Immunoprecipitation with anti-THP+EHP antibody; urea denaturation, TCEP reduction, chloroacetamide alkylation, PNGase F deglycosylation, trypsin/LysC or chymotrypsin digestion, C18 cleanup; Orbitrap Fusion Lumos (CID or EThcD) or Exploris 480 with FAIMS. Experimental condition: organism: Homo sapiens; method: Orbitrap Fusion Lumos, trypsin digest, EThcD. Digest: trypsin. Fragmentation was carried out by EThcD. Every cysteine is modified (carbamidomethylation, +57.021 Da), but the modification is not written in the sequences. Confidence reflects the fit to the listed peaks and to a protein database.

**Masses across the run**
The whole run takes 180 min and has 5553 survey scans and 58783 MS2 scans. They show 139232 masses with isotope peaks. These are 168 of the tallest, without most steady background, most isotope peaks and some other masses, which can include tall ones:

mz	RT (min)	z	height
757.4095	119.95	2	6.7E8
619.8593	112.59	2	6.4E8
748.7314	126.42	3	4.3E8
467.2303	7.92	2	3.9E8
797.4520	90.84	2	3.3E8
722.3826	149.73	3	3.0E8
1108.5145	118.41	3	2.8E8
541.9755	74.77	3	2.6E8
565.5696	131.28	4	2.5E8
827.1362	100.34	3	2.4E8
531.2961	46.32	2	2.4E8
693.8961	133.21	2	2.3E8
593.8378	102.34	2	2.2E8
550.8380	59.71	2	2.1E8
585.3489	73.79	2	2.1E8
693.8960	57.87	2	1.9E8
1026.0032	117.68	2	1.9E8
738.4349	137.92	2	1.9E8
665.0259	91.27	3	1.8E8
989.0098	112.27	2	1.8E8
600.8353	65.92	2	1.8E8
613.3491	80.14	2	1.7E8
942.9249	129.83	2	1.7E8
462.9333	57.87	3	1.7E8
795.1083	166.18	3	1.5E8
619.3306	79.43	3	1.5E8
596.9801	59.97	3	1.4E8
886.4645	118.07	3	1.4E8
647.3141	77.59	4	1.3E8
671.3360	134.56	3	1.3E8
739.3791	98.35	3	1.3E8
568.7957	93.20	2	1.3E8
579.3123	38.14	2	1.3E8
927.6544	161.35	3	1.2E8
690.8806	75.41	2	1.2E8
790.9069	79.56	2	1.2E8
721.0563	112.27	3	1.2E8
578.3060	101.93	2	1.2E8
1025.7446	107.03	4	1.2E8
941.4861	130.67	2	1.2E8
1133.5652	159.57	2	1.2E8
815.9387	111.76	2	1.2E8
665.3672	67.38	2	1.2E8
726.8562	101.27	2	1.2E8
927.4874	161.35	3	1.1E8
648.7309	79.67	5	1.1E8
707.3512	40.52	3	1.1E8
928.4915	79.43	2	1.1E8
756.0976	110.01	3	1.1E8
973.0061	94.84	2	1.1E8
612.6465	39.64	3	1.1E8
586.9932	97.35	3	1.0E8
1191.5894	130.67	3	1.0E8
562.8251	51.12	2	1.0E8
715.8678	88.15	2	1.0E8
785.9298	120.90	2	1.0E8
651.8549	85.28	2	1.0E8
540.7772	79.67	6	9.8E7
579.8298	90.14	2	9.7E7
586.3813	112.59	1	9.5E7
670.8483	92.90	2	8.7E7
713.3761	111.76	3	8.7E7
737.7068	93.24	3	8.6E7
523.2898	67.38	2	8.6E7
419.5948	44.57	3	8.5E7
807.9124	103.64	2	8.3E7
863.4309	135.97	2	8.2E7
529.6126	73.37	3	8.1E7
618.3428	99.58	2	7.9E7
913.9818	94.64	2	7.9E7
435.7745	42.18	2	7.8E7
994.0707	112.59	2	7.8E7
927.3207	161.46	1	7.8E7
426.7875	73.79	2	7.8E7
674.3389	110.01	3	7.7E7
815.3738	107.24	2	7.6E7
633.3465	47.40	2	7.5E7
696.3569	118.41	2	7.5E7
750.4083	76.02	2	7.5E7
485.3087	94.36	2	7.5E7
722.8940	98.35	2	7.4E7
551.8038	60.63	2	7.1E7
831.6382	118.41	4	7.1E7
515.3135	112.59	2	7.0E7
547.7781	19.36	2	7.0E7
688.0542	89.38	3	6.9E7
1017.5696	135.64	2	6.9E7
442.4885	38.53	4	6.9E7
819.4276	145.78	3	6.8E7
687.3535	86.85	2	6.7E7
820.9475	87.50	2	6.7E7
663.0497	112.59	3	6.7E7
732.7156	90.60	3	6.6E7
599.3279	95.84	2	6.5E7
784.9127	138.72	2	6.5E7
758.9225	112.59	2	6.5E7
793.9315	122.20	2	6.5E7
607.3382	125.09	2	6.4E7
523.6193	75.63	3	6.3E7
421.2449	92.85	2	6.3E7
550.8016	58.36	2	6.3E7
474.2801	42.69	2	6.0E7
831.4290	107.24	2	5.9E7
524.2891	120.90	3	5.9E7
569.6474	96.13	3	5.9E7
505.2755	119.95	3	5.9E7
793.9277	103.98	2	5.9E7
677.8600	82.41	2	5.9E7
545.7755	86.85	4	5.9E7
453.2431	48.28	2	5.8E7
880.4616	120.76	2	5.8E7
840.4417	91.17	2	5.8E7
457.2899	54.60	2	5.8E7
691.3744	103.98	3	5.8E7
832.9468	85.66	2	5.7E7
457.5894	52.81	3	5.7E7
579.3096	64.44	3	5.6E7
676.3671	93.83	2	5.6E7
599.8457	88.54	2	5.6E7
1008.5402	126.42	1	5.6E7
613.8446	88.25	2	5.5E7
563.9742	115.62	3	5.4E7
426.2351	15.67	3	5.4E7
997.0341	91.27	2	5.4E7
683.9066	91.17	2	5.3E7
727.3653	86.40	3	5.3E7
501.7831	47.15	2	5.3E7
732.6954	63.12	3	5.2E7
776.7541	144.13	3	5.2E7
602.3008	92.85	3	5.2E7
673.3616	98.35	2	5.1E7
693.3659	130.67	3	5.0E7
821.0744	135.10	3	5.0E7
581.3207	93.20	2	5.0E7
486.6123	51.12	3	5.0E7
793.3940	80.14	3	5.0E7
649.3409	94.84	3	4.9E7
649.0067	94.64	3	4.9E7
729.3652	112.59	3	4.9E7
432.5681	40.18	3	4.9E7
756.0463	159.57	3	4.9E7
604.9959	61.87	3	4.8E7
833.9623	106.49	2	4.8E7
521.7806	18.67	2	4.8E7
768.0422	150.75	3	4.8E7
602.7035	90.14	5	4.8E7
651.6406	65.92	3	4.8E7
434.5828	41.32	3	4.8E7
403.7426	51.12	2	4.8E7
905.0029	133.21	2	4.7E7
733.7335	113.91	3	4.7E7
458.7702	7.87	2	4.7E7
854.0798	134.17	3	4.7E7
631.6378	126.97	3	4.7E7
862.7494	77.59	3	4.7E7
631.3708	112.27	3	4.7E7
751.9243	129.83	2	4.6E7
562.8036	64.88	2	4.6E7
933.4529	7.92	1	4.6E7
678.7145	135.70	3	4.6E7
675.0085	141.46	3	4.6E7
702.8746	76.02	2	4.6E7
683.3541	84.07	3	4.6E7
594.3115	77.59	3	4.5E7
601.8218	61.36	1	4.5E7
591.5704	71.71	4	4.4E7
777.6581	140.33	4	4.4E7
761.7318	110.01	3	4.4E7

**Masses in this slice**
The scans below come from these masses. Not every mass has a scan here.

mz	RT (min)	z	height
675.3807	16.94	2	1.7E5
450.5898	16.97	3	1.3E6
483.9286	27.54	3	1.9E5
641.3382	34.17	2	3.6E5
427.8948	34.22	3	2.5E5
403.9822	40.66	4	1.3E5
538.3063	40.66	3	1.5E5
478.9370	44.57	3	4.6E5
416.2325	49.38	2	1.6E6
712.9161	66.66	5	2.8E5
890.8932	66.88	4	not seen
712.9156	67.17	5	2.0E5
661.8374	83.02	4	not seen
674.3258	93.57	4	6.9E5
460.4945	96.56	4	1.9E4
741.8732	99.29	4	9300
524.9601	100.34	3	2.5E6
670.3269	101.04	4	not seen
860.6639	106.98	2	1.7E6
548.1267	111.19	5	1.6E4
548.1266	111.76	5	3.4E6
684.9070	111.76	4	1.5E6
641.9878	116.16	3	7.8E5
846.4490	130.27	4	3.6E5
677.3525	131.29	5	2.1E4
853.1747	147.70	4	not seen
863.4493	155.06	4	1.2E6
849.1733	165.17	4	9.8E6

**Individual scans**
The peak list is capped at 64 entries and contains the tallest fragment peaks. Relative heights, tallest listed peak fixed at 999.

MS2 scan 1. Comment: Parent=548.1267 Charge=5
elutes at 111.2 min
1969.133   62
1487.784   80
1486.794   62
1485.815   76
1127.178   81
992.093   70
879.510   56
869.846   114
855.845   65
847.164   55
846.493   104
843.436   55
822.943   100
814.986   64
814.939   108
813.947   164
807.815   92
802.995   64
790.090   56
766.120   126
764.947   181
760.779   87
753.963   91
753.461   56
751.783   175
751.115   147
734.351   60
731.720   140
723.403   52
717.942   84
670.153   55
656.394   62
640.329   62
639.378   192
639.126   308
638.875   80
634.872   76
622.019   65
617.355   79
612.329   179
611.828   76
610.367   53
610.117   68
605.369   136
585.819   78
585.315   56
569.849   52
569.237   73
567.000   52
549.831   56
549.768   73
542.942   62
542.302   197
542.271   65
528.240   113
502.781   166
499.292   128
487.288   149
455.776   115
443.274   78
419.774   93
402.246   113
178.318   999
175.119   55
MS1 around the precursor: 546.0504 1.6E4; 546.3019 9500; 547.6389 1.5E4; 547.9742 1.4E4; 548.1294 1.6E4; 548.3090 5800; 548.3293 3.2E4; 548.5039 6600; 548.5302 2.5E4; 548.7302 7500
Likeliest peptide: ALDAVRPIGSLVKPAVYLTALEKPSK
Est. probability: 0.80
Alternatives: AIDAVRPIGSLVKPAVYLTALEKPSK 0.10
Peak assignments for the first candidate:
1969.133   62 none
1487.784   80 none
1486.794   62 none
1485.815   76 none
1127.178   81 none
992.093   70 none
879.510   56 none
869.846   114 c25+++
855.845   65 none
847.164   55 none
846.493   104 none
843.436   55 none
822.943   100 none
814.986   64 none
814.939   108 none
813.947   164 none
807.815   92 z23+++
802.995   64 c16++
790.090   56 none
766.120   126 none
764.947   181 z14++
760.779   87 none
753.963   91 c15++ isotope
753.461   56 c15++
751.783   175 none
751.115   147 z21+++
734.351   60 none
731.720   140 none
723.403   52 none
717.942   84 c14++
670.153   55 none
656.394   62 none
640.329   62 none
639.378   192 none
639.126   308 none
638.875   80 none
634.872   76 none
622.019   65 none
617.355   79 none
612.329   179 none
611.828   76 none
610.367   53 none
610.117   68 none
605.369   136 c12++
585.819   78 none
585.315   56 none
569.849   52 none
569.237   73 none
567.000   52 none
549.831   56 none
549.768   73 none
542.942   62 none
542.302   197 none
542.271   65 none
528.240   113 none
502.781   166 none
499.292   128 c10++
487.288   149 c5
455.776   115 c9++
443.274   78 z4
419.774   93 none
402.246   113 none
178.318   999 none
175.119   55 none

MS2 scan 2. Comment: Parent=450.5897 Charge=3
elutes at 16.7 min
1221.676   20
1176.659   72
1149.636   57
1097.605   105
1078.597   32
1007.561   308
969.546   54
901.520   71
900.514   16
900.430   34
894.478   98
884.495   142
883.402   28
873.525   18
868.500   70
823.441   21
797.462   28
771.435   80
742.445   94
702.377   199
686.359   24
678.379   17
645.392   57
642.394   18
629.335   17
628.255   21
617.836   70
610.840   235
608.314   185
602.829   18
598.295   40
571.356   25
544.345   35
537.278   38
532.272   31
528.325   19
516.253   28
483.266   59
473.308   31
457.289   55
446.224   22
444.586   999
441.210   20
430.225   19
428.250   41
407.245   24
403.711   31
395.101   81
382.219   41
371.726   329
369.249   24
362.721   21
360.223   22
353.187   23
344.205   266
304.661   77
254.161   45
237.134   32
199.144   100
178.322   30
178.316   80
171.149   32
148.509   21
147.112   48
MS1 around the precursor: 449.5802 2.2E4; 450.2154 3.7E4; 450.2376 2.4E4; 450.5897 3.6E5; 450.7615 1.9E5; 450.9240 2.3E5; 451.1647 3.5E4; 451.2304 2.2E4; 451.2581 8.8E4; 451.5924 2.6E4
Likeliest peptide: VHQTAAPTAIAAAK
Est. probability: 0.99
Peak assignments:
1221.676   20 none
1176.659   72 none
1149.636   57 c12
1097.605   105 z12
1078.597   32 c11
1007.561   308 c10
969.546   54 z11
901.520   71 none
900.514   16 none
900.430   34 none
894.478   98 c9
884.495   142 none
883.402   28 none
873.525   18 none
868.500   70 z10
823.441   21 c8
797.462   28 z9
771.435   80 none
742.445   94 y8
702.377   199 none
686.359   24 none
678.379   17 none
645.392   57 y7
642.394   18 none
629.335   17 none
628.255   21 none
617.836   70 z13++
610.840   235 c13++
608.314   185 b6
602.829   18 none
598.295   40 none
571.356   25 none
544.345   35 y6
537.278   38 b5
532.272   31 none
528.325   19 z6
516.253   28 none
483.266   59 c4
473.308   31 y5
457.289   55 z5
446.224   22 none
444.586   999 parent-H2O+++
441.210   20 none
430.225   19 b9-H2O++
428.250   41 none
407.245   24 y9++
403.711   31 b8++
395.101   81 none
382.219   41 c3
371.726   329 y8++
369.249   24 none
362.721   21 y8-H2O++
360.223   22 y4
353.187   23 b7++
344.205   266 z4
304.661   77 b6++
254.161   45 c2
237.134   32 b2
199.144   100 none
178.322   30 none
178.316   80 none
171.149   32 none
148.509   21 none
147.112   48 y1

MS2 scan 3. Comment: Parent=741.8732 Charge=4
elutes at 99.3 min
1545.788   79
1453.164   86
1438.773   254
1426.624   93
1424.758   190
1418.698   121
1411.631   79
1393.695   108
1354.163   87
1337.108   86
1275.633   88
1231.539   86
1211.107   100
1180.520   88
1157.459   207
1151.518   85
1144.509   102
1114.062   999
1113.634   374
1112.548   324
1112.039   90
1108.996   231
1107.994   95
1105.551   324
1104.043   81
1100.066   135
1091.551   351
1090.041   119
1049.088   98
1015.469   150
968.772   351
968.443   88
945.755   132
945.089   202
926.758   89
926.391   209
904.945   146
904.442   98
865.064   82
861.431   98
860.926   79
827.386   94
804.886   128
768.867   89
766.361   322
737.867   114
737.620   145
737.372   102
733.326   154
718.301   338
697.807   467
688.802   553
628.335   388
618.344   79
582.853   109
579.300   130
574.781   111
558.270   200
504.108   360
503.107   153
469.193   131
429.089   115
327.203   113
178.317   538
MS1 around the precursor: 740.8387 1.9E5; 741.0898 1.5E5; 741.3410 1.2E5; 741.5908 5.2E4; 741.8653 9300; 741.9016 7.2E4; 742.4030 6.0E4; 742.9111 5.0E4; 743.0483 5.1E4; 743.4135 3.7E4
Likeliest peptide: YLPNGNAVTNLSLATSEQWTDKQTGQK
Est. probability: 0.60
Peak assignments:
1545.788   79 none
1453.164   86 none
1438.773   254 none
1426.624   93 none
1424.758   190 none
1418.698   121 none
1411.631   79 none
1393.695   108 none
1354.163   87 c25++
1337.108   86 none
1275.633   88 none
1231.539   86 none
1211.107   100 c22++
1180.520   88 none
1157.459   207 none
1151.518   85 none
1144.509   102 none
1114.062   999 none
1113.634   374 none
1112.548   324 none
1112.039   90 none
1108.996   231 none
1107.994   95 none
1105.551   324 none
1104.043   81 none
1100.066   135 none
1091.551   351 y9
1090.041   119 none
1049.088   98 none
1015.469   150 none
968.772   351 none
968.443   88 none
945.755   132 none
945.089   202 none
926.758   89 none
926.391   209 none
904.945   146 y16++ isotope
904.442   98 y16++
865.064   82 none
861.431   98 y15++ isotope
860.926   79 y15++
827.386   94 none
804.886   128 none
768.867   89 y13++
766.361   322 none
737.867   114 parent-NH3++++ isotope
737.620   145 parent-NH3++++
737.372   102 parent-H2O++++
733.326   154 none
718.301   338 none
697.807   467 none
688.802   553 none
628.335   388 none
618.344   79 none
582.853   109 none
579.300   130 none
574.781   111 none
558.270   200 none
504.108   360 none
503.107   153 none
469.193   131 none
429.089   115 none
327.203   113 none
178.317   538 none
Probable co-eluting peptide: NLVCACPSIESYA [z=2] - b3 327.203, y4 469.193, b5 558.270, b6 718.301, y7 766.361, y8 926.391, b9 1015.469, b10 1144.509, y10 1157.459, b11 1231.539

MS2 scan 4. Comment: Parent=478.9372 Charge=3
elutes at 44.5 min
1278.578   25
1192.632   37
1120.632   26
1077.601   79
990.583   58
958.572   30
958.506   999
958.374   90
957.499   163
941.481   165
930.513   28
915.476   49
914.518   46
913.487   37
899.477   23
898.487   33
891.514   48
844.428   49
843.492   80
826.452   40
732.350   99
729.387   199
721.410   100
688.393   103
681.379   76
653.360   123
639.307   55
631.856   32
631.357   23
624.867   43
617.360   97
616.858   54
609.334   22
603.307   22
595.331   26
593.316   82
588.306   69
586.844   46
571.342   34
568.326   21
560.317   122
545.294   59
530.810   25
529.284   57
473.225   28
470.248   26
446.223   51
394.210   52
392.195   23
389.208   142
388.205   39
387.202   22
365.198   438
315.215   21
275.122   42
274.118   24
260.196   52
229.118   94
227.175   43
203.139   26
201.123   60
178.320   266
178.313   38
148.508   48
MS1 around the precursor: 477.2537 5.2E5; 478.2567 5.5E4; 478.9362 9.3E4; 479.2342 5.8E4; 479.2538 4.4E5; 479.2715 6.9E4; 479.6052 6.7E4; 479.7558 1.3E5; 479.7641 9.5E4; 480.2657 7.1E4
Likeliest peptide: GELEVLGKHPDIK
Est. probability: 0.99
Peak assignments:
1278.578   25 none
1192.632   37 c11
1120.632   26 z10+H
1077.601   79 c10
990.583   58 z9
958.572   30 none
958.506   999 none
958.374   90 none
957.499   163 none
941.481   165 none
930.513   28 none
915.476   49 none
914.518   46 none
913.487   37 none
899.477   23 none
898.487   33 none
891.514   48 z8
844.428   49 none
843.492   80 c8
826.452   40 none
732.350   99 none
729.387   199 none
721.410   100 z6
688.393   103 none
681.379   76 z12++
653.360   123 c12++
639.307   55 none
631.856   32 none
631.357   23 none
624.867   43 y11++
617.360   97 none
616.858   54 z11++
609.334   22 y5
603.307   22 none
595.331   26 none
593.316   82 z5
588.306   69 b11++
586.844   46 none
571.342   34 none
568.326   21 y10++
560.317   122 z10++
545.294   59 c5
530.810   25 none
529.284   57 none
473.225   28 none
470.248   26 none
446.223   51 c4
394.210   52 none
392.195   23 none
389.208   142 none
388.205   39 none
387.202   22 none
365.198   438 none
315.215   21 none
275.122   42 none
274.118   24 none
260.196   52 y2
229.118   94 none
227.175   43 none
203.139   26 none
201.123   60 none
178.320   266 none
178.313   38 none
148.508   48 none

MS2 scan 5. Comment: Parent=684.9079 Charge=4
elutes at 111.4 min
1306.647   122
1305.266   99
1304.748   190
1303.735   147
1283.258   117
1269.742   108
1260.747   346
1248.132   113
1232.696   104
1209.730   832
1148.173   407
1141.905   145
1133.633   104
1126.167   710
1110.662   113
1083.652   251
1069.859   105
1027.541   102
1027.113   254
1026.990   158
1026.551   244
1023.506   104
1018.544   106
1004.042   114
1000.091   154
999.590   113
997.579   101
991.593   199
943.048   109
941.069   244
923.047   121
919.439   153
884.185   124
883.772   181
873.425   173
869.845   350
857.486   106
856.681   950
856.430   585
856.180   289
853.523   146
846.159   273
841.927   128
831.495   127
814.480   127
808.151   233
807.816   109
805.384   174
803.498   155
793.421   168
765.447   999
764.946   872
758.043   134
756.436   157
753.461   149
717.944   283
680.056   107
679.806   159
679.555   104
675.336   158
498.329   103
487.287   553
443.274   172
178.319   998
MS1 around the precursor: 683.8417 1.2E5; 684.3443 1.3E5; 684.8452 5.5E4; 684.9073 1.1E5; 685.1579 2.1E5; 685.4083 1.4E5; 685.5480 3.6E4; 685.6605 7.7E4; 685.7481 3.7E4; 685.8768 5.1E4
Likeliest peptide: ALDAVRPIGSLVKPAVYLTALEKPSK
Est. probability: 0.90
Alternatives: AIDAVRPIGSLVKPAVYLTALEKPSK 0.10
Peak assignments for the first candidate:
1306.647   122 none
1305.266   99 none
1304.748   190 z12+H
1303.735   147 z12
1283.258   117 none
1269.742   108 none
1260.747   346 c24++
1248.132   113 none
1232.696   104 z11
1209.730   832 c12
1148.173   407 c22++
1141.905   145 none
1133.633   104 z10
1126.167   710 z21++
1110.662   113 c11
1083.652   251 c21++
1069.859   105 none
1027.541   102 none
1027.113   254 c20++
1026.990   158 none
1026.551   244 none
1023.506   104 none
1018.544   106 none
1004.042   114 none
1000.091   154 z19++ isotope
999.590   113 z19++
997.579   101 c10
991.593   199 c19++
943.048   109 z18++
941.069   244 c18++
923.047   121 none
919.439   153 none
884.185   124 none
883.772   181 none
873.425   173 none
869.845   350 c25+++
857.486   106 z8
856.681   950 none
856.430   585 none
856.180   289 none
853.523   146 c8
846.159   273 z24+++
841.927   128 none
831.495   127 none
814.480   127 z15++
808.151   233 z23+++ isotope
807.816   109 z23+++
805.384   174 none
803.498   155 none
793.421   168 none
765.447   999 z14++ isotope
764.946   872 z14++
758.043   134 none
756.436   157 z7
753.461   149 c15++
717.944   283 c14++
680.056   107 none
679.806   159 none
679.555   104 none
675.336   158 none
498.329   103 none
487.287   553 c5
443.274   172 z4
178.319   998 none

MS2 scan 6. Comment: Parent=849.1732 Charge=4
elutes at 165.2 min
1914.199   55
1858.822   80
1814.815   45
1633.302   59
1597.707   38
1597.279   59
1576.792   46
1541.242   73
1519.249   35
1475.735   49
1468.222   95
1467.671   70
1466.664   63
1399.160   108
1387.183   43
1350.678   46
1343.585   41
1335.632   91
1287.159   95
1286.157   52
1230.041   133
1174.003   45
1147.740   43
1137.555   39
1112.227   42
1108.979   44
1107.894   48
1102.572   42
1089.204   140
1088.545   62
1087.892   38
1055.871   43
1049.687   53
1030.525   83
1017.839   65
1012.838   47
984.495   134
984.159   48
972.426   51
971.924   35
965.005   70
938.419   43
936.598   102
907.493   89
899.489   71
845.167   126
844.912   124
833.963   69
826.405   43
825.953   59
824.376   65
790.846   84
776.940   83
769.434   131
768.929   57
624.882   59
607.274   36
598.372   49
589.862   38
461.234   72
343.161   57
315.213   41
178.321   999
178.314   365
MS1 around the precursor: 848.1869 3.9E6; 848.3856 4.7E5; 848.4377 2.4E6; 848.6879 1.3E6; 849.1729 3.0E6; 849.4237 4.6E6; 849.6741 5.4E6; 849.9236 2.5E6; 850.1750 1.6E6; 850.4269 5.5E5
Likeliest peptide: NDLTYAENFLHMMFNTPCEIKPISPVLAK
Est. probability: 0.99
Peak assignments:
1914.199   55 none
1858.822   80 c15
1814.815   45 none
1633.302   59 none
1597.707   38 c13
1597.279   59 c27++
1576.792   46 none
1541.242   73 none
1519.249   35 none
1475.735   49 y25++
1468.222   95 none
1467.671   70 c12 isotope
1466.664   63 c12
1399.160   108 c23++
1387.183   43 none
1350.678   46 z23++
1343.585   41 none
1335.632   91 c11
1287.159   95 none
1286.157   52 z22++
1230.041   133 c20++
1174.003   45 none
1147.740   43 none
1137.555   39 none
1112.227   42 none
1108.979   44 c18++
1107.894   48 none
1102.572   42 none
1089.204   140 none
1088.545   62 z28+++
1087.892   38 none
1055.871   43 none
1049.687   53 z10
1030.525   83 z18++
1017.839   65 y26+++
1012.838   47 none
984.495   134 y25+++ isotope
984.159   48 y25+++
972.426   51 b16++ isotope
971.924   35 b16++
965.005   70 z17++
938.419   43 c8
936.598   102 z9
907.493   89 y16++
899.489   71 z16++
845.167   126 parent-NH3++++ isotope
844.912   124 parent-NH3++++
833.963   69 y15++
826.405   43 none
825.953   59 z15++
824.376   65 c7
790.846   84 b13++
776.940   83 y14++
769.434   131 none
768.929   57 z14++
624.882   59 none
607.274   36 b5
598.372   49 z6
589.862   38 z11++
461.234   72 c4
343.161   57 b3
315.213   41 z3
178.321   999 none
178.314   365 none

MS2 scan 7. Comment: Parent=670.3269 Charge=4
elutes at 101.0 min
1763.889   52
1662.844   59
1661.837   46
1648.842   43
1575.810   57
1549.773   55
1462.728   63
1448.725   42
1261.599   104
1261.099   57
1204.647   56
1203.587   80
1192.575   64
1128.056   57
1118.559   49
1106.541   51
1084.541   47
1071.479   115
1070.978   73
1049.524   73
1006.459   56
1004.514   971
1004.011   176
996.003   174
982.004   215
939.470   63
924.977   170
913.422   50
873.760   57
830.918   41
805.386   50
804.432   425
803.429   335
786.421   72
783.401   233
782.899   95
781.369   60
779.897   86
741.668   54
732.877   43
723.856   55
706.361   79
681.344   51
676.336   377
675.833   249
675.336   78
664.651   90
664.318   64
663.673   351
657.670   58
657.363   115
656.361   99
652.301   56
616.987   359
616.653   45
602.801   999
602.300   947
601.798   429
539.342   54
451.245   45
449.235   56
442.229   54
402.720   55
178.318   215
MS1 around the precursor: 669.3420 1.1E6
Likeliest peptide: MFESAEIGHAIDKDTYDAEVPALR
Est. probability: 0.99
Peak assignments:
1763.889   52 none
1662.844   59 z15+H isotope
1661.837   46 z15+H
1648.842   43 none
1575.810   57 none
1549.773   55 none
1462.728   63 none
1448.725   42 none
1261.599   104 c23++ isotope
1261.099   57 c23++
1204.647   56 none
1203.587   80 c11
1192.575   64 z22++
1128.056   57 z21++
1118.559   49 z10
1106.541   51 none
1084.541   47 z20++
1071.479   115 c19++ isotope
1070.978   73 c19++
1049.524   73 none
1006.459   56 c18++
1004.514   971 none
1004.011   176 none
996.003   174 none
982.004   215 none
939.470   63 none
924.977   170 none
913.422   50 c16++
873.760   57 none
830.918   41 z15++
805.386   50 none
804.432   425 none
803.429   335 none
786.421   72 none
783.401   233 none
782.899   95 none
781.369   60 c14++
779.897   86 none
741.668   54 b20+++
732.877   43 none
723.856   55 c13++
706.361   79 none
681.344   51 z12++
676.336   377 none
675.833   249 none
675.336   78 none
664.651   90 none
664.318   64 none
663.673   351 none
657.670   58 none
657.363   115 none
656.361   99 none
652.301   56 none
616.987   359 none
616.653   45 none
602.801   999 c11++ isotope
602.300   947 c11++
601.798   429 none
539.342   54 z5
451.245   45 none
449.235   56 none
442.229   54 none
402.720   55 none
178.318   215 none

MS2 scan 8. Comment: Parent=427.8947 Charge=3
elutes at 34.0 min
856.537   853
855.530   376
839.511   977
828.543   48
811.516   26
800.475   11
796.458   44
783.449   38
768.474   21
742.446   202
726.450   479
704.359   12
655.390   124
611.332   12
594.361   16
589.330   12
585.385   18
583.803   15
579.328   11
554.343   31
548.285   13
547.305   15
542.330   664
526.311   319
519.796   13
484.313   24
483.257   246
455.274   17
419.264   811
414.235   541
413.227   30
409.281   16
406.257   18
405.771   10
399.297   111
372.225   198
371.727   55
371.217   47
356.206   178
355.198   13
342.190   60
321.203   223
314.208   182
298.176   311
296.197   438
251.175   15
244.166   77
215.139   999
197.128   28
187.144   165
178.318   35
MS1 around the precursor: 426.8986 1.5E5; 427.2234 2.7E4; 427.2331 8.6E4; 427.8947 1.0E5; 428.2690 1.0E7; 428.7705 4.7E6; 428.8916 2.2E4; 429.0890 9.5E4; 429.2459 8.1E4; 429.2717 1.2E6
Likeliest peptide: DGATVDKTFTVK
Est. probability: 0.90
Peak assignments:
856.537   853 none
855.530   376 none
839.511   977 none
828.543   48 none
811.516   26 none
800.475   11 none
796.458   44 none
783.449   38 none
768.474   21 none
742.446   202 none
726.450   479 none
704.359   12 c7
655.390   124 none
611.332   12 none
594.361   16 none
589.330   12 none
585.385   18 none
583.803   15 none
579.328   11 z5
554.343   31 none
548.285   13 none
547.305   15 z10++
542.330   664 none
526.311   319 none
519.796   13 y9++
484.313   24 none
483.257   246 none
455.274   17 none
419.264   811 none
414.235   541 none
413.227   30 none
409.281   16 none
406.257   18 none
405.771   10 none
399.297   111 none
372.225   198 none
371.727   55 none
371.217   47 none
356.206   178 none
355.198   13 none
342.190   60 none
321.203   223 none
314.208   182 none
298.176   311 y5++
296.197   438 none
251.175   15 none
244.166   77 none
215.139   999 none
197.128   28 none
187.144   165 none
178.318   35 none

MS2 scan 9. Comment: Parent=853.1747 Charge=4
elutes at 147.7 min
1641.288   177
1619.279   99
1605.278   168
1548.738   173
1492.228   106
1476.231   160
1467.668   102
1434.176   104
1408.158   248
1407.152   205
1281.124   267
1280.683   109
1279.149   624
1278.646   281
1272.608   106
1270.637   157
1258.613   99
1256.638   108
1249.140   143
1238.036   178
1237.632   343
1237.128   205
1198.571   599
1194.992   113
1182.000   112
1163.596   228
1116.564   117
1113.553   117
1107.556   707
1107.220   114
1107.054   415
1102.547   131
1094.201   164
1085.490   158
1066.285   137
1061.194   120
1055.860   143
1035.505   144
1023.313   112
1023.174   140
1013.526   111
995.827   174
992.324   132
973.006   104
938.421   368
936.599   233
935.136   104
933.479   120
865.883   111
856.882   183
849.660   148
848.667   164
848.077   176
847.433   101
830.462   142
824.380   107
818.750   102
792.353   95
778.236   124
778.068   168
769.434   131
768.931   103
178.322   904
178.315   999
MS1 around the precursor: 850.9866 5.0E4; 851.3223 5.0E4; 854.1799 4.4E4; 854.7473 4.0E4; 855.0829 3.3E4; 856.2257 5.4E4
Compared with scan 6, this peptide measures about 16.01 Da heavier. Recurring here: scan 6's c7, c8, z9 and z14++. Moved by the same mass, divided by the ion's charge: scan 6's c20++ to 1238.036, c23++ to 1407.152, c27++ to 1605.278, y26+++ to 1023.174, z17++ to 973.006.
Likeliest peptide: NDLTYAENFLHMM[Oxidation]FNTPCEIKPISPVLAK
Est. probability: 0.50
Alternatives: NDLTYAENFLHM[Oxidation]MFNTPCEIKPISPVLAK 0.40
Peak assignments for the first candidate:
1641.288   177 none
1619.279   99 none
1605.278   168 c27++
1548.738   173 c26++
1492.228   106 none
1476.231   160 none
1467.668   102 none
1434.176   104 none
1408.158   248 none
1407.152   205 c23++
1281.124   267 none
1280.683   109 none
1279.149   624 none
1278.646   281 none
1272.608   106 none
1270.637   157 none
1258.613   99 none
1256.638   108 none
1249.140   143 none
1238.036   178 c20++
1237.632   343 z21++ isotope
1237.128   205 z21++
1198.571   599 c10
1194.992   113 none
1182.000   112 none
1163.596   228 z20++
1116.564   117 none
1113.553   117 none
1107.556   707 z19++ isotope
1107.220   114 none
1107.054   415 z19++
1102.547   131 none
1094.201   164 c28+++
1085.490   158 c9
1066.285   137 none
1061.194   120 none
1055.860   143 none
1035.505   144 none
1023.313   112 none
1023.174   140 y26+++
1013.526   111 none
995.827   174 none
992.324   132 none
973.006   104 z17++
938.421   368 c8
936.599   233 z9
935.136   104 y24+++
933.479   120 none
865.883   111 none
856.882   183 none
849.660   148 none
848.667   164 parent-H2O++++
848.077   176 none
847.433   101 none
830.462   142 none
824.380   107 c7
818.750   102 none
792.353   95 none
778.236   124 none
778.068   168 none
769.434   131 z14++ isotope
768.931   103 z14++
178.322   904 none
178.315   999 none

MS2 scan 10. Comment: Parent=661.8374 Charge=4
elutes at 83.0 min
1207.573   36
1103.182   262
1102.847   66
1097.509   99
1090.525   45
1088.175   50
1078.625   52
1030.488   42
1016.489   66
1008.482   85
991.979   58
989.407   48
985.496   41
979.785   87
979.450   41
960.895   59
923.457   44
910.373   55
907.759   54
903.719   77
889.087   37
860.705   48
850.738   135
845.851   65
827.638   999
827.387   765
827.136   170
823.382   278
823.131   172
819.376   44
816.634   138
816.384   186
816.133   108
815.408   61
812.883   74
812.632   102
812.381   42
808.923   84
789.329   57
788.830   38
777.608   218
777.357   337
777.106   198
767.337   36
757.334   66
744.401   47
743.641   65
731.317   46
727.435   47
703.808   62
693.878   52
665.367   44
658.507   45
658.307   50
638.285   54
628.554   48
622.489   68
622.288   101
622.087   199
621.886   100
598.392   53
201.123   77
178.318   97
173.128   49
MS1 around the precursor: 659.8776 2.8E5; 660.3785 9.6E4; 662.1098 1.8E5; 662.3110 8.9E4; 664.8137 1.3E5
Likeliest peptide: not identified

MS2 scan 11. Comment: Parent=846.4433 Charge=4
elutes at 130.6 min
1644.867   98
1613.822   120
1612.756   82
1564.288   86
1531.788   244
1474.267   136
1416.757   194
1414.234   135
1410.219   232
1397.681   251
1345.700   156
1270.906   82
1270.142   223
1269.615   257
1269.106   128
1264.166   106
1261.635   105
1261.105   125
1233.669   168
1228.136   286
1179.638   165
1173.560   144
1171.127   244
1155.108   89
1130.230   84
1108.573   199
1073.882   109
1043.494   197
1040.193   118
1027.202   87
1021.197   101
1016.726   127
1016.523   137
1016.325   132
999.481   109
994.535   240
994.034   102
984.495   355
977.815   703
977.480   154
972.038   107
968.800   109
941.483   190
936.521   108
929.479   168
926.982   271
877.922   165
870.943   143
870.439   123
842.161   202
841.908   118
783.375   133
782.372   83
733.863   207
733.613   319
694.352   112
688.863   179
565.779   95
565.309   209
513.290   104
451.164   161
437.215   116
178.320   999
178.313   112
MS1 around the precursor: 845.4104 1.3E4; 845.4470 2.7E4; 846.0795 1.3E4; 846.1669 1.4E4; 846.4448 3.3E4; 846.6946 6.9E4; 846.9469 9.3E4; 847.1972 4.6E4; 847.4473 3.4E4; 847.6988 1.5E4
Likeliest peptide: FTGNKEYWKPDDVKIDNLIFAITTDPSVR
Est. probability: 0.90
Peak assignments:
1644.867   98 none
1613.822   120 none
1612.756   82 none
1564.288   86 none
1531.788   244 none
1474.267   136 z25++
1416.757   194 none
1414.234   135 c24++
1410.219   232 z24++
1397.681   251 none
1345.700   156 z23++
1270.906   82 none
1270.142   223 none
1269.615   257 none
1269.106   128 none
1264.166   106 z22++
1261.635   105 none
1261.105   125 none
1233.669   168 none
1228.136   286 none
1179.638   165 none
1173.560   144 none
1171.127   244 z21++
1155.108   89 none
1130.230   84 none
1108.573   199 none
1073.882   109 z28+++
1043.494   197 c8
1040.193   118 z27+++
1027.202   87 none
1021.197   101 z26+++
1016.726   127 none
1016.523   137 none
1016.325   132 none
999.481   109 none
994.535   240 none
994.034   102 none
984.495   355 none
977.815   703 none
977.480   154 c16++
972.038   107 none
968.800   109 none
941.483   190 none
936.521   108 none
929.479   168 none
926.982   271 none
877.922   165 none
870.943   143 none
870.439   123 none
842.161   202 none
841.908   118 none
783.375   133 none
782.372   83 none
733.863   207 none
733.613   319 none
694.352   112 c6
688.863   179 none
565.779   95 none
565.309   209 c5
513.290   104 none
451.164   161 none
437.215   116 c4
178.320   999 none
178.313   112 none

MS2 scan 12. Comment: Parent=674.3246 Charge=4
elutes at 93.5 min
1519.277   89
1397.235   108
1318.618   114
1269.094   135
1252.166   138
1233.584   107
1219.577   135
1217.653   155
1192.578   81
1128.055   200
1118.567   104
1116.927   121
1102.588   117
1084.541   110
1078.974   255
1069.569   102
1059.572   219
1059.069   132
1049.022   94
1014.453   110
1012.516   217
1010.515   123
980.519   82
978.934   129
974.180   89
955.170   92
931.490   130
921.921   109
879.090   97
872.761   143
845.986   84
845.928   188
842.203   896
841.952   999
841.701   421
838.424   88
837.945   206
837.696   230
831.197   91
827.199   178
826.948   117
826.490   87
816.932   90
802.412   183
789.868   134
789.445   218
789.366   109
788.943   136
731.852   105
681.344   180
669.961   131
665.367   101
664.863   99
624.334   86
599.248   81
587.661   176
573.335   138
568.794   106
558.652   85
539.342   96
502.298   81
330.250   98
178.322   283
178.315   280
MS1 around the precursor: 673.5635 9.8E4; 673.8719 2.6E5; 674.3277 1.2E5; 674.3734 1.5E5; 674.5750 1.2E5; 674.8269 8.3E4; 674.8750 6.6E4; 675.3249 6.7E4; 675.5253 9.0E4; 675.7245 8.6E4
Relative to scan 7, this peptide measures about 15.99 Da heavier. Recurring here: that scan's z5, z10, z12++, z20++, z21++ and z22++. Moved by the same mass, divided by the ion's charge: that scan's c11 to 1219.577, c13++ to 731.852, c14++ to 789.366, c18++ to 1014.453, c19++ to 1078.974.
Likeliest peptide: M[Oxidation]FESAEIGHAIDKDTYDAEVPALR
Est. probability: 0.99
Peak assignments:
1519.277   89 none
1397.235   108 none
1318.618   114 none
1269.094   135 c23++
1252.166   138 none
1233.584   107 z11
1219.577   135 c11
1217.653   155 none
1192.578   81 z22++
1128.055   200 z21++
1118.567   104 z10
1116.927   121 none
1102.588   117 none
1084.541   110 z20++
1078.974   255 c19++
1069.569   102 none
1059.572   219 none
1059.069   132 none
1049.022   94 z19++
1014.453   110 c18++
1012.516   217 none
1010.515   123 none
980.519   82 none
978.934   129 c17++
974.180   89 none
955.170   92 none
931.490   130 none
921.921   109 none
879.090   97 none
872.761   143 none
845.986   84 none
845.928   188 none
842.203   896 none
841.952   999 none
841.701   421 none
838.424   88 none
837.945   206 none
837.696   230 none
831.197   91 none
827.199   178 none
826.948   117 none
826.490   87 none
816.932   90 none
802.412   183 none
789.868   134 c14++ isotope
789.445   218 none
789.366   109 c14++
788.943   136 none
731.852   105 c13++
681.344   180 z12++
669.961   131 none
665.367   101 none
664.863   99 none
624.334   86 none
599.248   81 c5
587.661   176 none
573.335   138 none
568.794   106 none
558.652   85 none
539.342   96 z5
502.298   81 none
330.250   98 none
178.322   283 none
178.315   280 none

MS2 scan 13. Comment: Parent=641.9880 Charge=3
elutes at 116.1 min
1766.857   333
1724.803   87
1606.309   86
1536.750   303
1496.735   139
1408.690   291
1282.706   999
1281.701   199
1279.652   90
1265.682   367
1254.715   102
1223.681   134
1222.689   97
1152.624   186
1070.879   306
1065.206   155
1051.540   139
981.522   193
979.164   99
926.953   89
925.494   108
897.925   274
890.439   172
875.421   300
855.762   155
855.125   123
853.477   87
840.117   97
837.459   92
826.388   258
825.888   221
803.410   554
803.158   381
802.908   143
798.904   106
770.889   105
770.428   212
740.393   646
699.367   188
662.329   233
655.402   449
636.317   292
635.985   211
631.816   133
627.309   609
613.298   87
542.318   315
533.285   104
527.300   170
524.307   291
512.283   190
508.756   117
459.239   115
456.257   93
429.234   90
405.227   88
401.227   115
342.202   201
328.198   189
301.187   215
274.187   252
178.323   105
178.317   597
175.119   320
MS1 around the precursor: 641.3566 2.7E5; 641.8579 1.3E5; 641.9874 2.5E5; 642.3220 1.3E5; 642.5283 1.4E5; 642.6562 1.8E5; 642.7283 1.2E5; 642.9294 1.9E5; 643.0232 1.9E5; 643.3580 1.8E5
Likeliest peptide: LADQTAVATYDIEQMVR
Est. probability: 0.99
Peak assignments:
1766.857   333 c16
1724.803   87 z15+H
1606.309   86 none
1536.750   303 c14
1496.735   139 y13
1408.690   291 c13
1282.706   999 none
1281.701   199 none
1279.652   90 c12
1265.682   367 none
1254.715   102 none
1223.681   134 none
1222.689   97 none
1152.624   186 none
1070.879   306 none
1065.206   155 none
1051.540   139 c10
981.522   193 none
979.164   99 none
926.953   89 none
925.494   108 none
897.925   274 z16++
890.439   172 y7
875.421   300 none
855.762   155 none
855.125   123 none
853.477   87 none
840.117   97 none
837.459   92 none
826.388   258 none
825.888   221 none
803.410   554 none
803.158   381 none
802.908   143 none
798.904   106 none
770.889   105 none
770.428   212 none
740.393   646 none
699.367   188 b7
662.329   233 y5
655.402   449 none
636.317   292 parent-NH3+++
635.985   211 parent-H2O+++
631.816   133 none
627.309   609 none
613.298   87 y10++
542.318   315 none
533.285   104 y4
527.300   170 none
524.307   291 none
512.283   190 none
508.756   117 none
459.239   115 none
456.257   93 none
429.234   90 none
405.227   88 y3
401.227   115 none
342.202   201 none
328.198   189 none
301.187   215 none
274.187   252 y2
178.323   105 none
178.317   597 none
175.119   320 y1
Probable co-eluting peptide: DIISILDPNPGK [z=2] - y3 301.187, b3 342.202, b4 429.234, y5 512.283, b5 542.318, y6 627.309, b6 655.402, y7 740.393, b7 770.428, y8 853.477, b9 981.522

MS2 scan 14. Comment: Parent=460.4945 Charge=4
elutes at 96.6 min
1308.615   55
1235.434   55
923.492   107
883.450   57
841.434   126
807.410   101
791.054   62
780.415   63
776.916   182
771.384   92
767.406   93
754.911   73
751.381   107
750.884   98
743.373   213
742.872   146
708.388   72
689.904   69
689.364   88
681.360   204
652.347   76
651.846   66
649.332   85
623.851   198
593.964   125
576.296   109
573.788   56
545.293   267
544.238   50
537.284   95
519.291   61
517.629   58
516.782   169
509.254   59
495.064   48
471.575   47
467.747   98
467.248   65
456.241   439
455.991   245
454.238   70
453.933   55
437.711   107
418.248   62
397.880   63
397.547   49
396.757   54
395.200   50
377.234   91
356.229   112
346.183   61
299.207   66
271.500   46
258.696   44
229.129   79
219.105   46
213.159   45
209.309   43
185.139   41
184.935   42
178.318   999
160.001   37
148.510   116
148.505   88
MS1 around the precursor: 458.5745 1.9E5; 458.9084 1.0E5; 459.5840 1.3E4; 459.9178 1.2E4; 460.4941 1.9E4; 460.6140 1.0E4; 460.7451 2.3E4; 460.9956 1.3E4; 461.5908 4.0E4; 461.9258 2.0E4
Likeliest peptide: LPAGYFTGVLEHLHER
Est. probability: 0.99
Peak assignments:
1308.615   55 none
1235.434   55 none
923.492   107 c9
883.450   57 none
841.434   126 c15++
807.410   101 none
791.054   62 none
780.415   63 none
776.916   182 c14++
771.384   92 z13++
767.406   93 c7
754.911   73 none
751.381   107 y12++ isotope
750.884   98 y12++
743.373   213 z12++ isotope
742.872   146 z12++
708.388   72 c13++
689.904   69 none
689.364   88 none
681.360   204 none
652.347   76 c12++ isotope
651.846   66 c12++
649.332   85 b6
623.851   198 none
593.964   125 none
576.296   109 none
573.788   56 none
545.293   267 y9++
544.238   50 none
537.284   95 z9++
519.291   61 c5
517.629   58 none
516.782   169 y8++
509.254   59 none
495.064   48 none
471.575   47 none
467.747   98 none
467.248   65 y7++
456.241   439 parent-NH3++++
455.991   245 parent-H2O++++
454.238   70 none
453.933   55 none
437.711   107 none
418.248   62 none
397.880   63 y10+++ isotope
397.547   49 y10+++
396.757   54 none
395.200   50 none
377.234   91 none
356.229   112 c4
346.183   61 y5++
299.207   66 c3
271.500   46 none
258.696   44 none
229.129   79 none
219.105   46 none
213.159   45 internal VL
209.309   43 none
185.139   41 none
184.935   42 none
178.318   999 none
160.001   37 none
148.510   116 none
148.505   88 none

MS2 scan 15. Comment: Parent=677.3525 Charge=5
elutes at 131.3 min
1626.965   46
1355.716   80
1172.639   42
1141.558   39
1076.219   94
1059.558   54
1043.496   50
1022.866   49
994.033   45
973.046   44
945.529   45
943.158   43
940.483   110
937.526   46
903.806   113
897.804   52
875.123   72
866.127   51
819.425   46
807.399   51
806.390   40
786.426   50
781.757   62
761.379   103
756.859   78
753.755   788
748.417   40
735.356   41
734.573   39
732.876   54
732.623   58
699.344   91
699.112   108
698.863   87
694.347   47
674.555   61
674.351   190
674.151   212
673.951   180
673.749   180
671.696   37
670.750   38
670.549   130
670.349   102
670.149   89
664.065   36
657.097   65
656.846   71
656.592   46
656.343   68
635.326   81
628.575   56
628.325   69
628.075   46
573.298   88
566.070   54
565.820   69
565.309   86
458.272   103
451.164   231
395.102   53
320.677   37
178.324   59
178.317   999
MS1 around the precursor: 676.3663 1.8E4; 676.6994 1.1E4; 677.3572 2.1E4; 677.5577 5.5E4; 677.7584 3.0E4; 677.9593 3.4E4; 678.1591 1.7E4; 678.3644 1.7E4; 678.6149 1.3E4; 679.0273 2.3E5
Same neutral mass as scan 11, at another charge. The peaks in common include that scan's c5, c6 and c8.
Likeliest peptide: FTGNKEYWKPDDVKIDNLIFAITTDPSVR
Est. probability: 0.60
Peak assignments:
1626.965   46 none
1355.716   80 none
1172.639   42 none
1141.558   39 none
1076.219   94 none
1059.558   54 none
1043.496   50 c8
1022.866   49 none
994.033   45 none
973.046   44 none
945.529   45 none
943.158   43 c24+++
940.483   110 z24+++
937.526   46 none
903.806   113 b23+++
897.804   52 none
875.123   72 none
866.127   51 none
819.425   46 none
807.399   51 none
806.390   40 none
786.426   50 y21+++
781.757   62 none
761.379   103 none
756.859   78 none
753.755   788 none
748.417   40 none
735.356   41 none
734.573   39 none
732.876   54 none
732.623   58 none
699.344   91 none
699.112   108 none
698.863   87 none
694.347   47 c6
674.555   61 none
674.351   190 y6
674.151   212 parent-NH3^5 isotope
673.951   180 parent-NH3^5
673.749   180 parent-H2O^5
671.696   37 none
670.750   38 none
670.549   130 none
670.349   102 none
670.149   89 none
664.065   36 none
657.097   65 none
656.846   71 none
656.592   46 none
656.343   68 none
635.326   81 none
628.575   56 none
628.325   69 none
628.075   46 none
573.298   88 y5
566.070   54 none
565.820   69 none
565.309   86 c5
458.272   103 y4
451.164   231 none
395.102   53 none
320.677   37 none
178.324   59 none
178.317   999 none

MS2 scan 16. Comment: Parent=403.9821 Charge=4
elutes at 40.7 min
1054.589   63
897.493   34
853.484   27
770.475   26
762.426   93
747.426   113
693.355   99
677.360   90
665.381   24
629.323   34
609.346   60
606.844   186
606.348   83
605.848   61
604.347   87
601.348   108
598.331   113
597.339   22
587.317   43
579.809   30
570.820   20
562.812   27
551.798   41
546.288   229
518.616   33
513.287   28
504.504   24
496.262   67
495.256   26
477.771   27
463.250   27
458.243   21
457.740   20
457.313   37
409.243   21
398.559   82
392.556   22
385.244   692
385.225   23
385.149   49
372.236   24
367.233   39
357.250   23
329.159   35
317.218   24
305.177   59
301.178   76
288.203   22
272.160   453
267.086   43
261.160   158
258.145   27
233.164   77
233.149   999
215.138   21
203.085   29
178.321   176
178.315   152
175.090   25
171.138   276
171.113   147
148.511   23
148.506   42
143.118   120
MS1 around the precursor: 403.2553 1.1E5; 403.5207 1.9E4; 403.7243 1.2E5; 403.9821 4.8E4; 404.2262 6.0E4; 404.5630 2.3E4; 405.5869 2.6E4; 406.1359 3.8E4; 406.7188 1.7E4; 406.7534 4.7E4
Likeliest peptide: LKPTAIEDHPLPGPK
Est. probability: 0.90
Peak assignments:
1054.589   63 none
897.493   34 none
853.484   27 none
770.475   26 c7
762.426   93 none
747.426   113 none
693.355   99 none
677.360   90 y13-H2O++
665.381   24 c12++
629.323   34 y12-NH3++
609.346   60 none
606.844   186 none
606.348   83 none
605.848   61 none
604.347   87 none
601.348   108 none
598.331   113 none
597.339   22 none
587.317   43 y11++
579.809   30 none
570.820   20 none
562.812   27 none
551.798   41 b10++
546.288   229 none
518.616   33 none
513.287   28 none
504.504   24 none
496.262   67 none
495.256   26 y9++
477.771   27 none
463.250   27 none
458.243   21 none
457.740   20 none
457.313   37 c4
409.243   21 none
398.559   82 none
392.556   22 none
385.244   692 none
385.225   23 none
385.149   49 none
372.236   24 none
367.233   39 none
357.250   23 none
329.159   35 none
317.218   24 none
305.177   59 none
301.178   76 none
288.203   22 none
272.160   453 none
267.086   43 none
261.160   158 none
258.145   27 none
233.164   77 none
233.149   999 none
215.138   21 none
203.085   29 none
178.321   176 none
178.315   152 none
175.090   25 none
171.138   276 none
171.113   147 none
148.511   23 none
148.506   42 none
143.118   120 none

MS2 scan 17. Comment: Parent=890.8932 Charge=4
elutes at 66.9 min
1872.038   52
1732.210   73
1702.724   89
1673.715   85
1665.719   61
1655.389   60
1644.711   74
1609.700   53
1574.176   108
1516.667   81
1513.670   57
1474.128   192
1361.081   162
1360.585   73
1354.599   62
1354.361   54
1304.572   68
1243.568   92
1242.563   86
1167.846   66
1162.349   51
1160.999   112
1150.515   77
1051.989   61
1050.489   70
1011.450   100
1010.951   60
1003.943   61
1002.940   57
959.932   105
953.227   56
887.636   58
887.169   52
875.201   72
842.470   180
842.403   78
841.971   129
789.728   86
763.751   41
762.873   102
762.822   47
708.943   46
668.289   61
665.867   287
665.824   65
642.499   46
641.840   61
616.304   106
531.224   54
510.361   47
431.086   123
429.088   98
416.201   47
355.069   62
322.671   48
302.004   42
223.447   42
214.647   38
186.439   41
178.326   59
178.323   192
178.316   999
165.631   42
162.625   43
Likeliest peptide: SERPEEPNQASDAESMLPIDEHVEEGHDAEGR
Est. probability: 0.90
Peak assignments:
1872.038   52 none
1732.210   73 none
1702.724   89 none
1673.715   85 z15
1665.719   61 none
1655.389   60 none
1644.711   74 c15
1609.700   53 b15-H2O
1574.176   108 none
1516.667   81 none
1513.670   57 none
1474.128   192 none
1361.081   162 z25++ isotope
1360.585   73 z25++
1354.599   62 c24++
1354.361   54 none
1304.572   68 none
1243.568   92 c11 isotope
1242.563   86 c11
1167.846   66 none
1162.349   51 none
1160.999   112 none
1150.515   77 none
1051.989   61 none
1050.489   70 none
1011.450   100 y18++ isotope
1010.951   60 y18++
1003.943   61 none
1002.940   57 z18++
959.932   105 none
953.227   56 none
887.636   58 none
887.169   52 none
875.201   72 none
842.470   180 none
842.403   78 c7
841.971   129 none
789.728   86 none
763.751   41 none
762.873   102 none
762.822   47 none
708.943   46 none
668.289   61 z6
665.867   287 none
665.824   65 none
642.499   46 none
641.840   61 none
616.304   106 c5
531.224   54 z5
510.361   47 none
431.086   123 none
429.088   98 none
416.201   47 z4
355.069   62 none
322.671   48 none
302.004   42 none
223.447   42 none
214.647   38 none
186.439   41 none
178.326   59 none
178.323   192 none
178.316   999 none
165.631   42 none
162.625   43 none

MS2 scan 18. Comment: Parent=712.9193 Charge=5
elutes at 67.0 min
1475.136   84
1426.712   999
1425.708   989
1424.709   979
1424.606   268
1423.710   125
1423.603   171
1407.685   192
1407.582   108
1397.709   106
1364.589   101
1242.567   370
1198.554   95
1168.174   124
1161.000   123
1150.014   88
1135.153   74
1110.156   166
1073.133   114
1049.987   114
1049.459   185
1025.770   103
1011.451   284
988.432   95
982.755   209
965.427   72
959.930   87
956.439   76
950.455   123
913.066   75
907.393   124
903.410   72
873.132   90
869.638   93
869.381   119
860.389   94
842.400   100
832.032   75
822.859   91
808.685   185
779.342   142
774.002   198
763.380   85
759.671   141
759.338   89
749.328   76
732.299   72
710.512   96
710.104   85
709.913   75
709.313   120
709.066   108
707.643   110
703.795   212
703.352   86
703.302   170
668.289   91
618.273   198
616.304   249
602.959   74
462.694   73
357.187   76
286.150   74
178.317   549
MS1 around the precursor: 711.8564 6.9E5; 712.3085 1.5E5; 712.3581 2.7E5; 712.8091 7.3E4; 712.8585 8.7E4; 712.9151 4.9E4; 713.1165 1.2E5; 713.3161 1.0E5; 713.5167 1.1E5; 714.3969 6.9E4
Same neutral mass as scan 17, at another charge and at about the same time. Shared peaks include that scan's c5, c7, c11 and z6.
Likeliest peptide: SERPEEPNQASDAESMLPIDEHVEEGHDAEGR
Est. probability: 0.99
Peak assignments:
1475.136   84 none
1426.712   999 none
1425.708   989 none
1424.709   979 none
1424.606   268 none
1423.710   125 none
1423.603   171 none
1407.685   192 none
1407.582   108 none
1397.709   106 none
1364.589   101 y12
1242.567   370 c11
1198.554   95 none
1168.174   124 none
1161.000   123 none
1150.014   88 none
1135.153   74 c31+++
1110.156   166 z30+++
1073.133   114 c29+++
1049.987   114 c19++
1049.459   185 c28+++
1025.770   103 z28+++
1011.451   284 none
988.432   95 none
982.755   209 z27+++
965.427   72 c26+++
959.930   87 none
956.439   76 c8
950.455   123 none
913.066   75 none
907.393   124 z25+++
903.410   72 c24+++
873.132   90 none
869.638   93 none
869.381   119 z24+++
860.389   94 c23+++
842.400   100 c7
832.032   75 y23+++
822.859   91 c15++
808.685   185 none
779.342   142 c14++
774.002   198 z21+++
763.380   85 none
759.671   141 none
759.338   89 none
749.328   76 none
732.299   72 z13++
710.512   96 none
710.104   85 none
709.913   75 none
709.313   120 parent-H2O^5
709.066   108 none
707.643   110 none
703.795   212 none
703.352   86 none
703.302   170 none
668.289   91 z6
618.273   198 y11++
616.304   249 c5
602.959   74 none
462.694   73 none
357.187   76 none
286.150   74 none
178.317   549 none

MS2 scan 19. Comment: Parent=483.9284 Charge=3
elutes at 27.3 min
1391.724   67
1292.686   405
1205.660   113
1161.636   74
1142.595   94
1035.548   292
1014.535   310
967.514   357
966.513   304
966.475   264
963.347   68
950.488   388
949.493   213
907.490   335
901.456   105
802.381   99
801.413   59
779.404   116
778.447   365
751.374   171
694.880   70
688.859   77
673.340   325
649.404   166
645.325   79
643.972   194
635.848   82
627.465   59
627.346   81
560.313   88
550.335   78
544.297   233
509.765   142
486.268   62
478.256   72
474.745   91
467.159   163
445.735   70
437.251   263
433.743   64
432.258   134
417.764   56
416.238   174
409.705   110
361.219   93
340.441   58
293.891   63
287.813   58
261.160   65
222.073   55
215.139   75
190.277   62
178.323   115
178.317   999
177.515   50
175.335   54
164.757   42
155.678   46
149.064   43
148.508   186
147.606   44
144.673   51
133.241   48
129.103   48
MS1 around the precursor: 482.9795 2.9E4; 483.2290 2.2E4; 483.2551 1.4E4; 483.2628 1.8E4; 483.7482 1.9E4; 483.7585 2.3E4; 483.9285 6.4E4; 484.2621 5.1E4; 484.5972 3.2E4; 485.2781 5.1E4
Likeliest peptide: YKQLVEEQAVSR
Est. probability: 0.99
Peak assignments:
1391.724   67 none
1292.686   405 c11
1205.660   113 c10
1161.636   74 none
1142.595   94 z10
1035.548   292 c8
1014.535   310 z9
967.514   357 none
966.513   304 none
966.475   264 none
963.347   68 none
950.488   388 none
949.493   213 none
907.490   335 c7
901.456   105 z8
802.381   99 z7
801.413   59 none
779.404   116 none
778.447   365 c6
751.374   171 none
694.880   70 none
688.859   77 none
673.340   325 z6
649.404   166 c5
645.325   79 none
643.972   194 none
635.848   82 z11++
627.465   59 none
627.346   81 none
560.313   88 y5
550.335   78 c4
544.297   233 z5
509.765   142 b8++
486.268   62 none
478.256   72 parent-NH3+++
474.745   91 none
467.159   163 none
445.735   70 b7++
437.251   263 c3
433.743   64 none
432.258   134 y4
417.764   56 none
416.238   174 z4
409.705   110 y7++
361.219   93 y3
340.441   58 none
293.891   63 none
287.813   58 none
261.160   65 none
222.073   55 none
215.139   75 none
190.277   62 none
178.323   115 none
178.317   999 none
177.515   50 none
175.335   54 none
164.757   42 none
155.678   46 none
149.064   43 none
148.508   186 none
147.606   44 none
144.673   51 none
133.241   48 none
129.103   48 none

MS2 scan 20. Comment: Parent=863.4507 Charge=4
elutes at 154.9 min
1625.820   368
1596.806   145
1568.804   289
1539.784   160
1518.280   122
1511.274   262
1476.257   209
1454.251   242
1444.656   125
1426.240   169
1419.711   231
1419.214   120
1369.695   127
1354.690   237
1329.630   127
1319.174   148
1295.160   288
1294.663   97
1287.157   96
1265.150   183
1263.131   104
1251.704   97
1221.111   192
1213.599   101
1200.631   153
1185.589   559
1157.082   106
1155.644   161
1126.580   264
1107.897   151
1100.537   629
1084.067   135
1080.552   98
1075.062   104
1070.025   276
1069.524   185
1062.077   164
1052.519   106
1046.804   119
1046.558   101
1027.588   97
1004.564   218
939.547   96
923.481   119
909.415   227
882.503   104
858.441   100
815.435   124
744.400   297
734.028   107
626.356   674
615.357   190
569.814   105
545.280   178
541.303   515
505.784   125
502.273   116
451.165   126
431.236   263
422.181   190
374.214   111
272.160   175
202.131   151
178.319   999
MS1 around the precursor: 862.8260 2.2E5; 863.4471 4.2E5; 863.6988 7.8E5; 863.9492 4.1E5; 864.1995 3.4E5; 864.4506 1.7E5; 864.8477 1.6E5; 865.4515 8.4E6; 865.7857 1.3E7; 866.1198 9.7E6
Likeliest peptide: GKGNGALEALVAGLPIGVEIMDYNEHAIGAGTNAK
Est. probability: 0.99
Peak assignments:
1625.820   368 c33++
1596.806   145 z32++
1568.804   289 c32++
1539.784   160 z31++
1518.280   122 c31++
1511.274   262 z30++
1476.257   209 none
1454.251   242 c29++
1444.656   125 z14
1426.240   169 none
1419.711   231 z28++ isotope
1419.214   120 z28++
1369.695   127 none
1354.690   237 z27++
1329.630   127 z13
1319.174   148 z26++
1295.160   288 none
1294.663   97 none
1287.157   96 none
1265.150   183 c25++
1263.131   104 none
1251.704   97 b14
1221.111   192 y24++
1213.599   101 none
1200.631   153 c24++
1185.589   559 y23++
1157.082   106 y22++
1155.644   161 c13
1126.580   264 z34+++
1107.897   151 c34+++
1100.537   629 y21++
1084.067   135 none
1080.552   98 none
1075.062   104 none
1070.025   276 none
1069.524   185 none
1062.077   164 c22++
1052.519   106 z11
1046.804   119 none
1046.558   101 none
1027.588   97 c11
1004.564   218 c21++
939.547   96 none
923.481   119 z10
909.415   227 z17++
882.503   104 c19++
858.441   100 none
815.435   124 c9
744.400   297 c8
734.028   107 y21+++
626.356   674 b14++
615.357   190 c7
569.814   105 b13++
545.280   178 z6
541.303   515 b12++
505.784   125 b11++
502.273   116 c6
451.165   126 none
431.236   263 c5
422.181   190 none
374.214   111 c4
272.160   175 none
202.131   151 z2
178.319   999 none

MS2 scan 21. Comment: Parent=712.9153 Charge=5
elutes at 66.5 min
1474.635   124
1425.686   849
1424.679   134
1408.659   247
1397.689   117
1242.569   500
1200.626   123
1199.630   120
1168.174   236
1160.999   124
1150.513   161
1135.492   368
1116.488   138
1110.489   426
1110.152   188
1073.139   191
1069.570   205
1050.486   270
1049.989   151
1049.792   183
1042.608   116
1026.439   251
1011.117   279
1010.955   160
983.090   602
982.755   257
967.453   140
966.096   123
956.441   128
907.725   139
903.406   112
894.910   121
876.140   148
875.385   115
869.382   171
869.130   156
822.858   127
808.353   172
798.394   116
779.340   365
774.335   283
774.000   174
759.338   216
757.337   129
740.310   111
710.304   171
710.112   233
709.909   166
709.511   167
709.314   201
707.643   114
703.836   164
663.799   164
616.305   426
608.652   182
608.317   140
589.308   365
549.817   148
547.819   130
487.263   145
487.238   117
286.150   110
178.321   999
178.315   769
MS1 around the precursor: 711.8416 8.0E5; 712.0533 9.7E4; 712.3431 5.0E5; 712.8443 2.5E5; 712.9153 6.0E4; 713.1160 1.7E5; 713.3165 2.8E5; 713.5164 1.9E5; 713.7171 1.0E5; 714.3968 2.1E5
Same neutral mass as scan 17, in a different charge state and at about the same time. Recurring here: scan 17's c5, c11 and y18++.
Likeliest peptide: SERPEEPNQASDAESMLPIDEHVEEGHDAEGR
Est. probability: 0.90
Peak assignments:
1474.635   124 none
1425.686   849 none
1424.679   134 none
1408.659   247 none
1397.689   117 none
1242.569   500 c11
1200.626   123 none
1199.630   120 none
1168.174   236 none
1160.999   124 none
1150.513   161 none
1135.492   368 none
1116.488   138 none
1110.489   426 z30+++ isotope
1110.152   188 z30+++
1073.139   191 c29+++
1069.570   205 none
1050.486   270 c19++ isotope
1049.989   151 c19++
1049.792   183 none
1042.608   116 none
1026.439   251 none
1011.117   279 c27+++
1010.955   160 y18++
983.090   602 z27+++ isotope
982.755   257 z27+++
967.453   140 none
966.096   123 none
956.441   128 c8
907.725   139 none
903.406   112 c24+++
894.910   121 none
876.140   148 none
875.385   115 none
869.382   171 z24+++
869.130   156 none
822.858   127 c15++
808.353   172 y22+++
798.394   116 none
779.340   365 c14++
774.335   283 z21+++ isotope
774.000   174 z21+++
759.338   216 none
757.337   129 none
740.310   111 y13++
710.304   171 b6-H2O
710.112   233 none
709.909   166 none
709.511   167 parent-NH3^5
709.314   201 parent-H2O^5
707.643   114 none
703.836   164 none
663.799   164 none
616.305   426 c5
608.652   182 none
608.317   140 none
589.308   365 none
549.817   148 none
547.819   130 none
487.263   145 c4
487.238   117 none
286.150   110 none
178.321   999 none
178.315   769 none

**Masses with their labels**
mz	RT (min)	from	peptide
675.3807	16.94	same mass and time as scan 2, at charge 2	VHQTAAPTAIAAAK
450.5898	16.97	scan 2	VHQTAAPTAIAAAK
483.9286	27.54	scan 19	YKQLVEEQAVSR
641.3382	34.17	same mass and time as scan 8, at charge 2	DGATVDKTFTVK
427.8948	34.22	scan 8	DGATVDKTFTVK
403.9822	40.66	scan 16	LKPTAIEDHPLPGPK
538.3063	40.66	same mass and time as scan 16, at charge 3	LKPTAIEDHPLPGPK
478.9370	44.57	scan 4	GELEVLGKHPDIK
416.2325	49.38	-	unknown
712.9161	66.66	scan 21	SERPEEPNQASDAESMLPIDEHVEEGHDAEGR
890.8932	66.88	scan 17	SERPEEPNQASDAESMLPIDEHVEEGHDAEGR
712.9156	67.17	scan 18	SERPEEPNQASDAESMLPIDEHVEEGHDAEGR
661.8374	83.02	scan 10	unknown
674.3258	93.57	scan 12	M[Oxidation]FESAEIGHAIDKDTYDAEVPALR
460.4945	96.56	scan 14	LPAGYFTGVLEHLHER
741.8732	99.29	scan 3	YLPNGNAVTNLSLATSEQWTDKQTGQK (uncertain)
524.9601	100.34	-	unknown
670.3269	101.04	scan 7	MFESAEIGHAIDKDTYDAEVPALR
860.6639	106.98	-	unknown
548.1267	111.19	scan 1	ALDAVRPIGSLVKPAVYLTALEKPSK (I or L uncertain)
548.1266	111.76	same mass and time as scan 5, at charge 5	ALDAVRPIGSLVKPAVYLTALEKPSK
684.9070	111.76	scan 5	ALDAVRPIGSLVKPAVYLTALEKPSK
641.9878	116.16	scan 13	LADQTAVATYDIEQMVR
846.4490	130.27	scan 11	FTGNKEYWKPDDVKIDNLIFAITTDPSVR
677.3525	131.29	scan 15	FTGNKEYWKPDDVKIDNLIFAITTDPSVR (uncertain)
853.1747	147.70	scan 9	NDLTYAENFLHMM[Oxidation]FNTPCEIKPISPVLAK (site uncertain)
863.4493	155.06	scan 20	GKGNGALEALVAGLPIGVEIMDYNEHAIGAGTNAK
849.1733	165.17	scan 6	NDLTYAENFLHMMFNTPCEIKPISPVLAK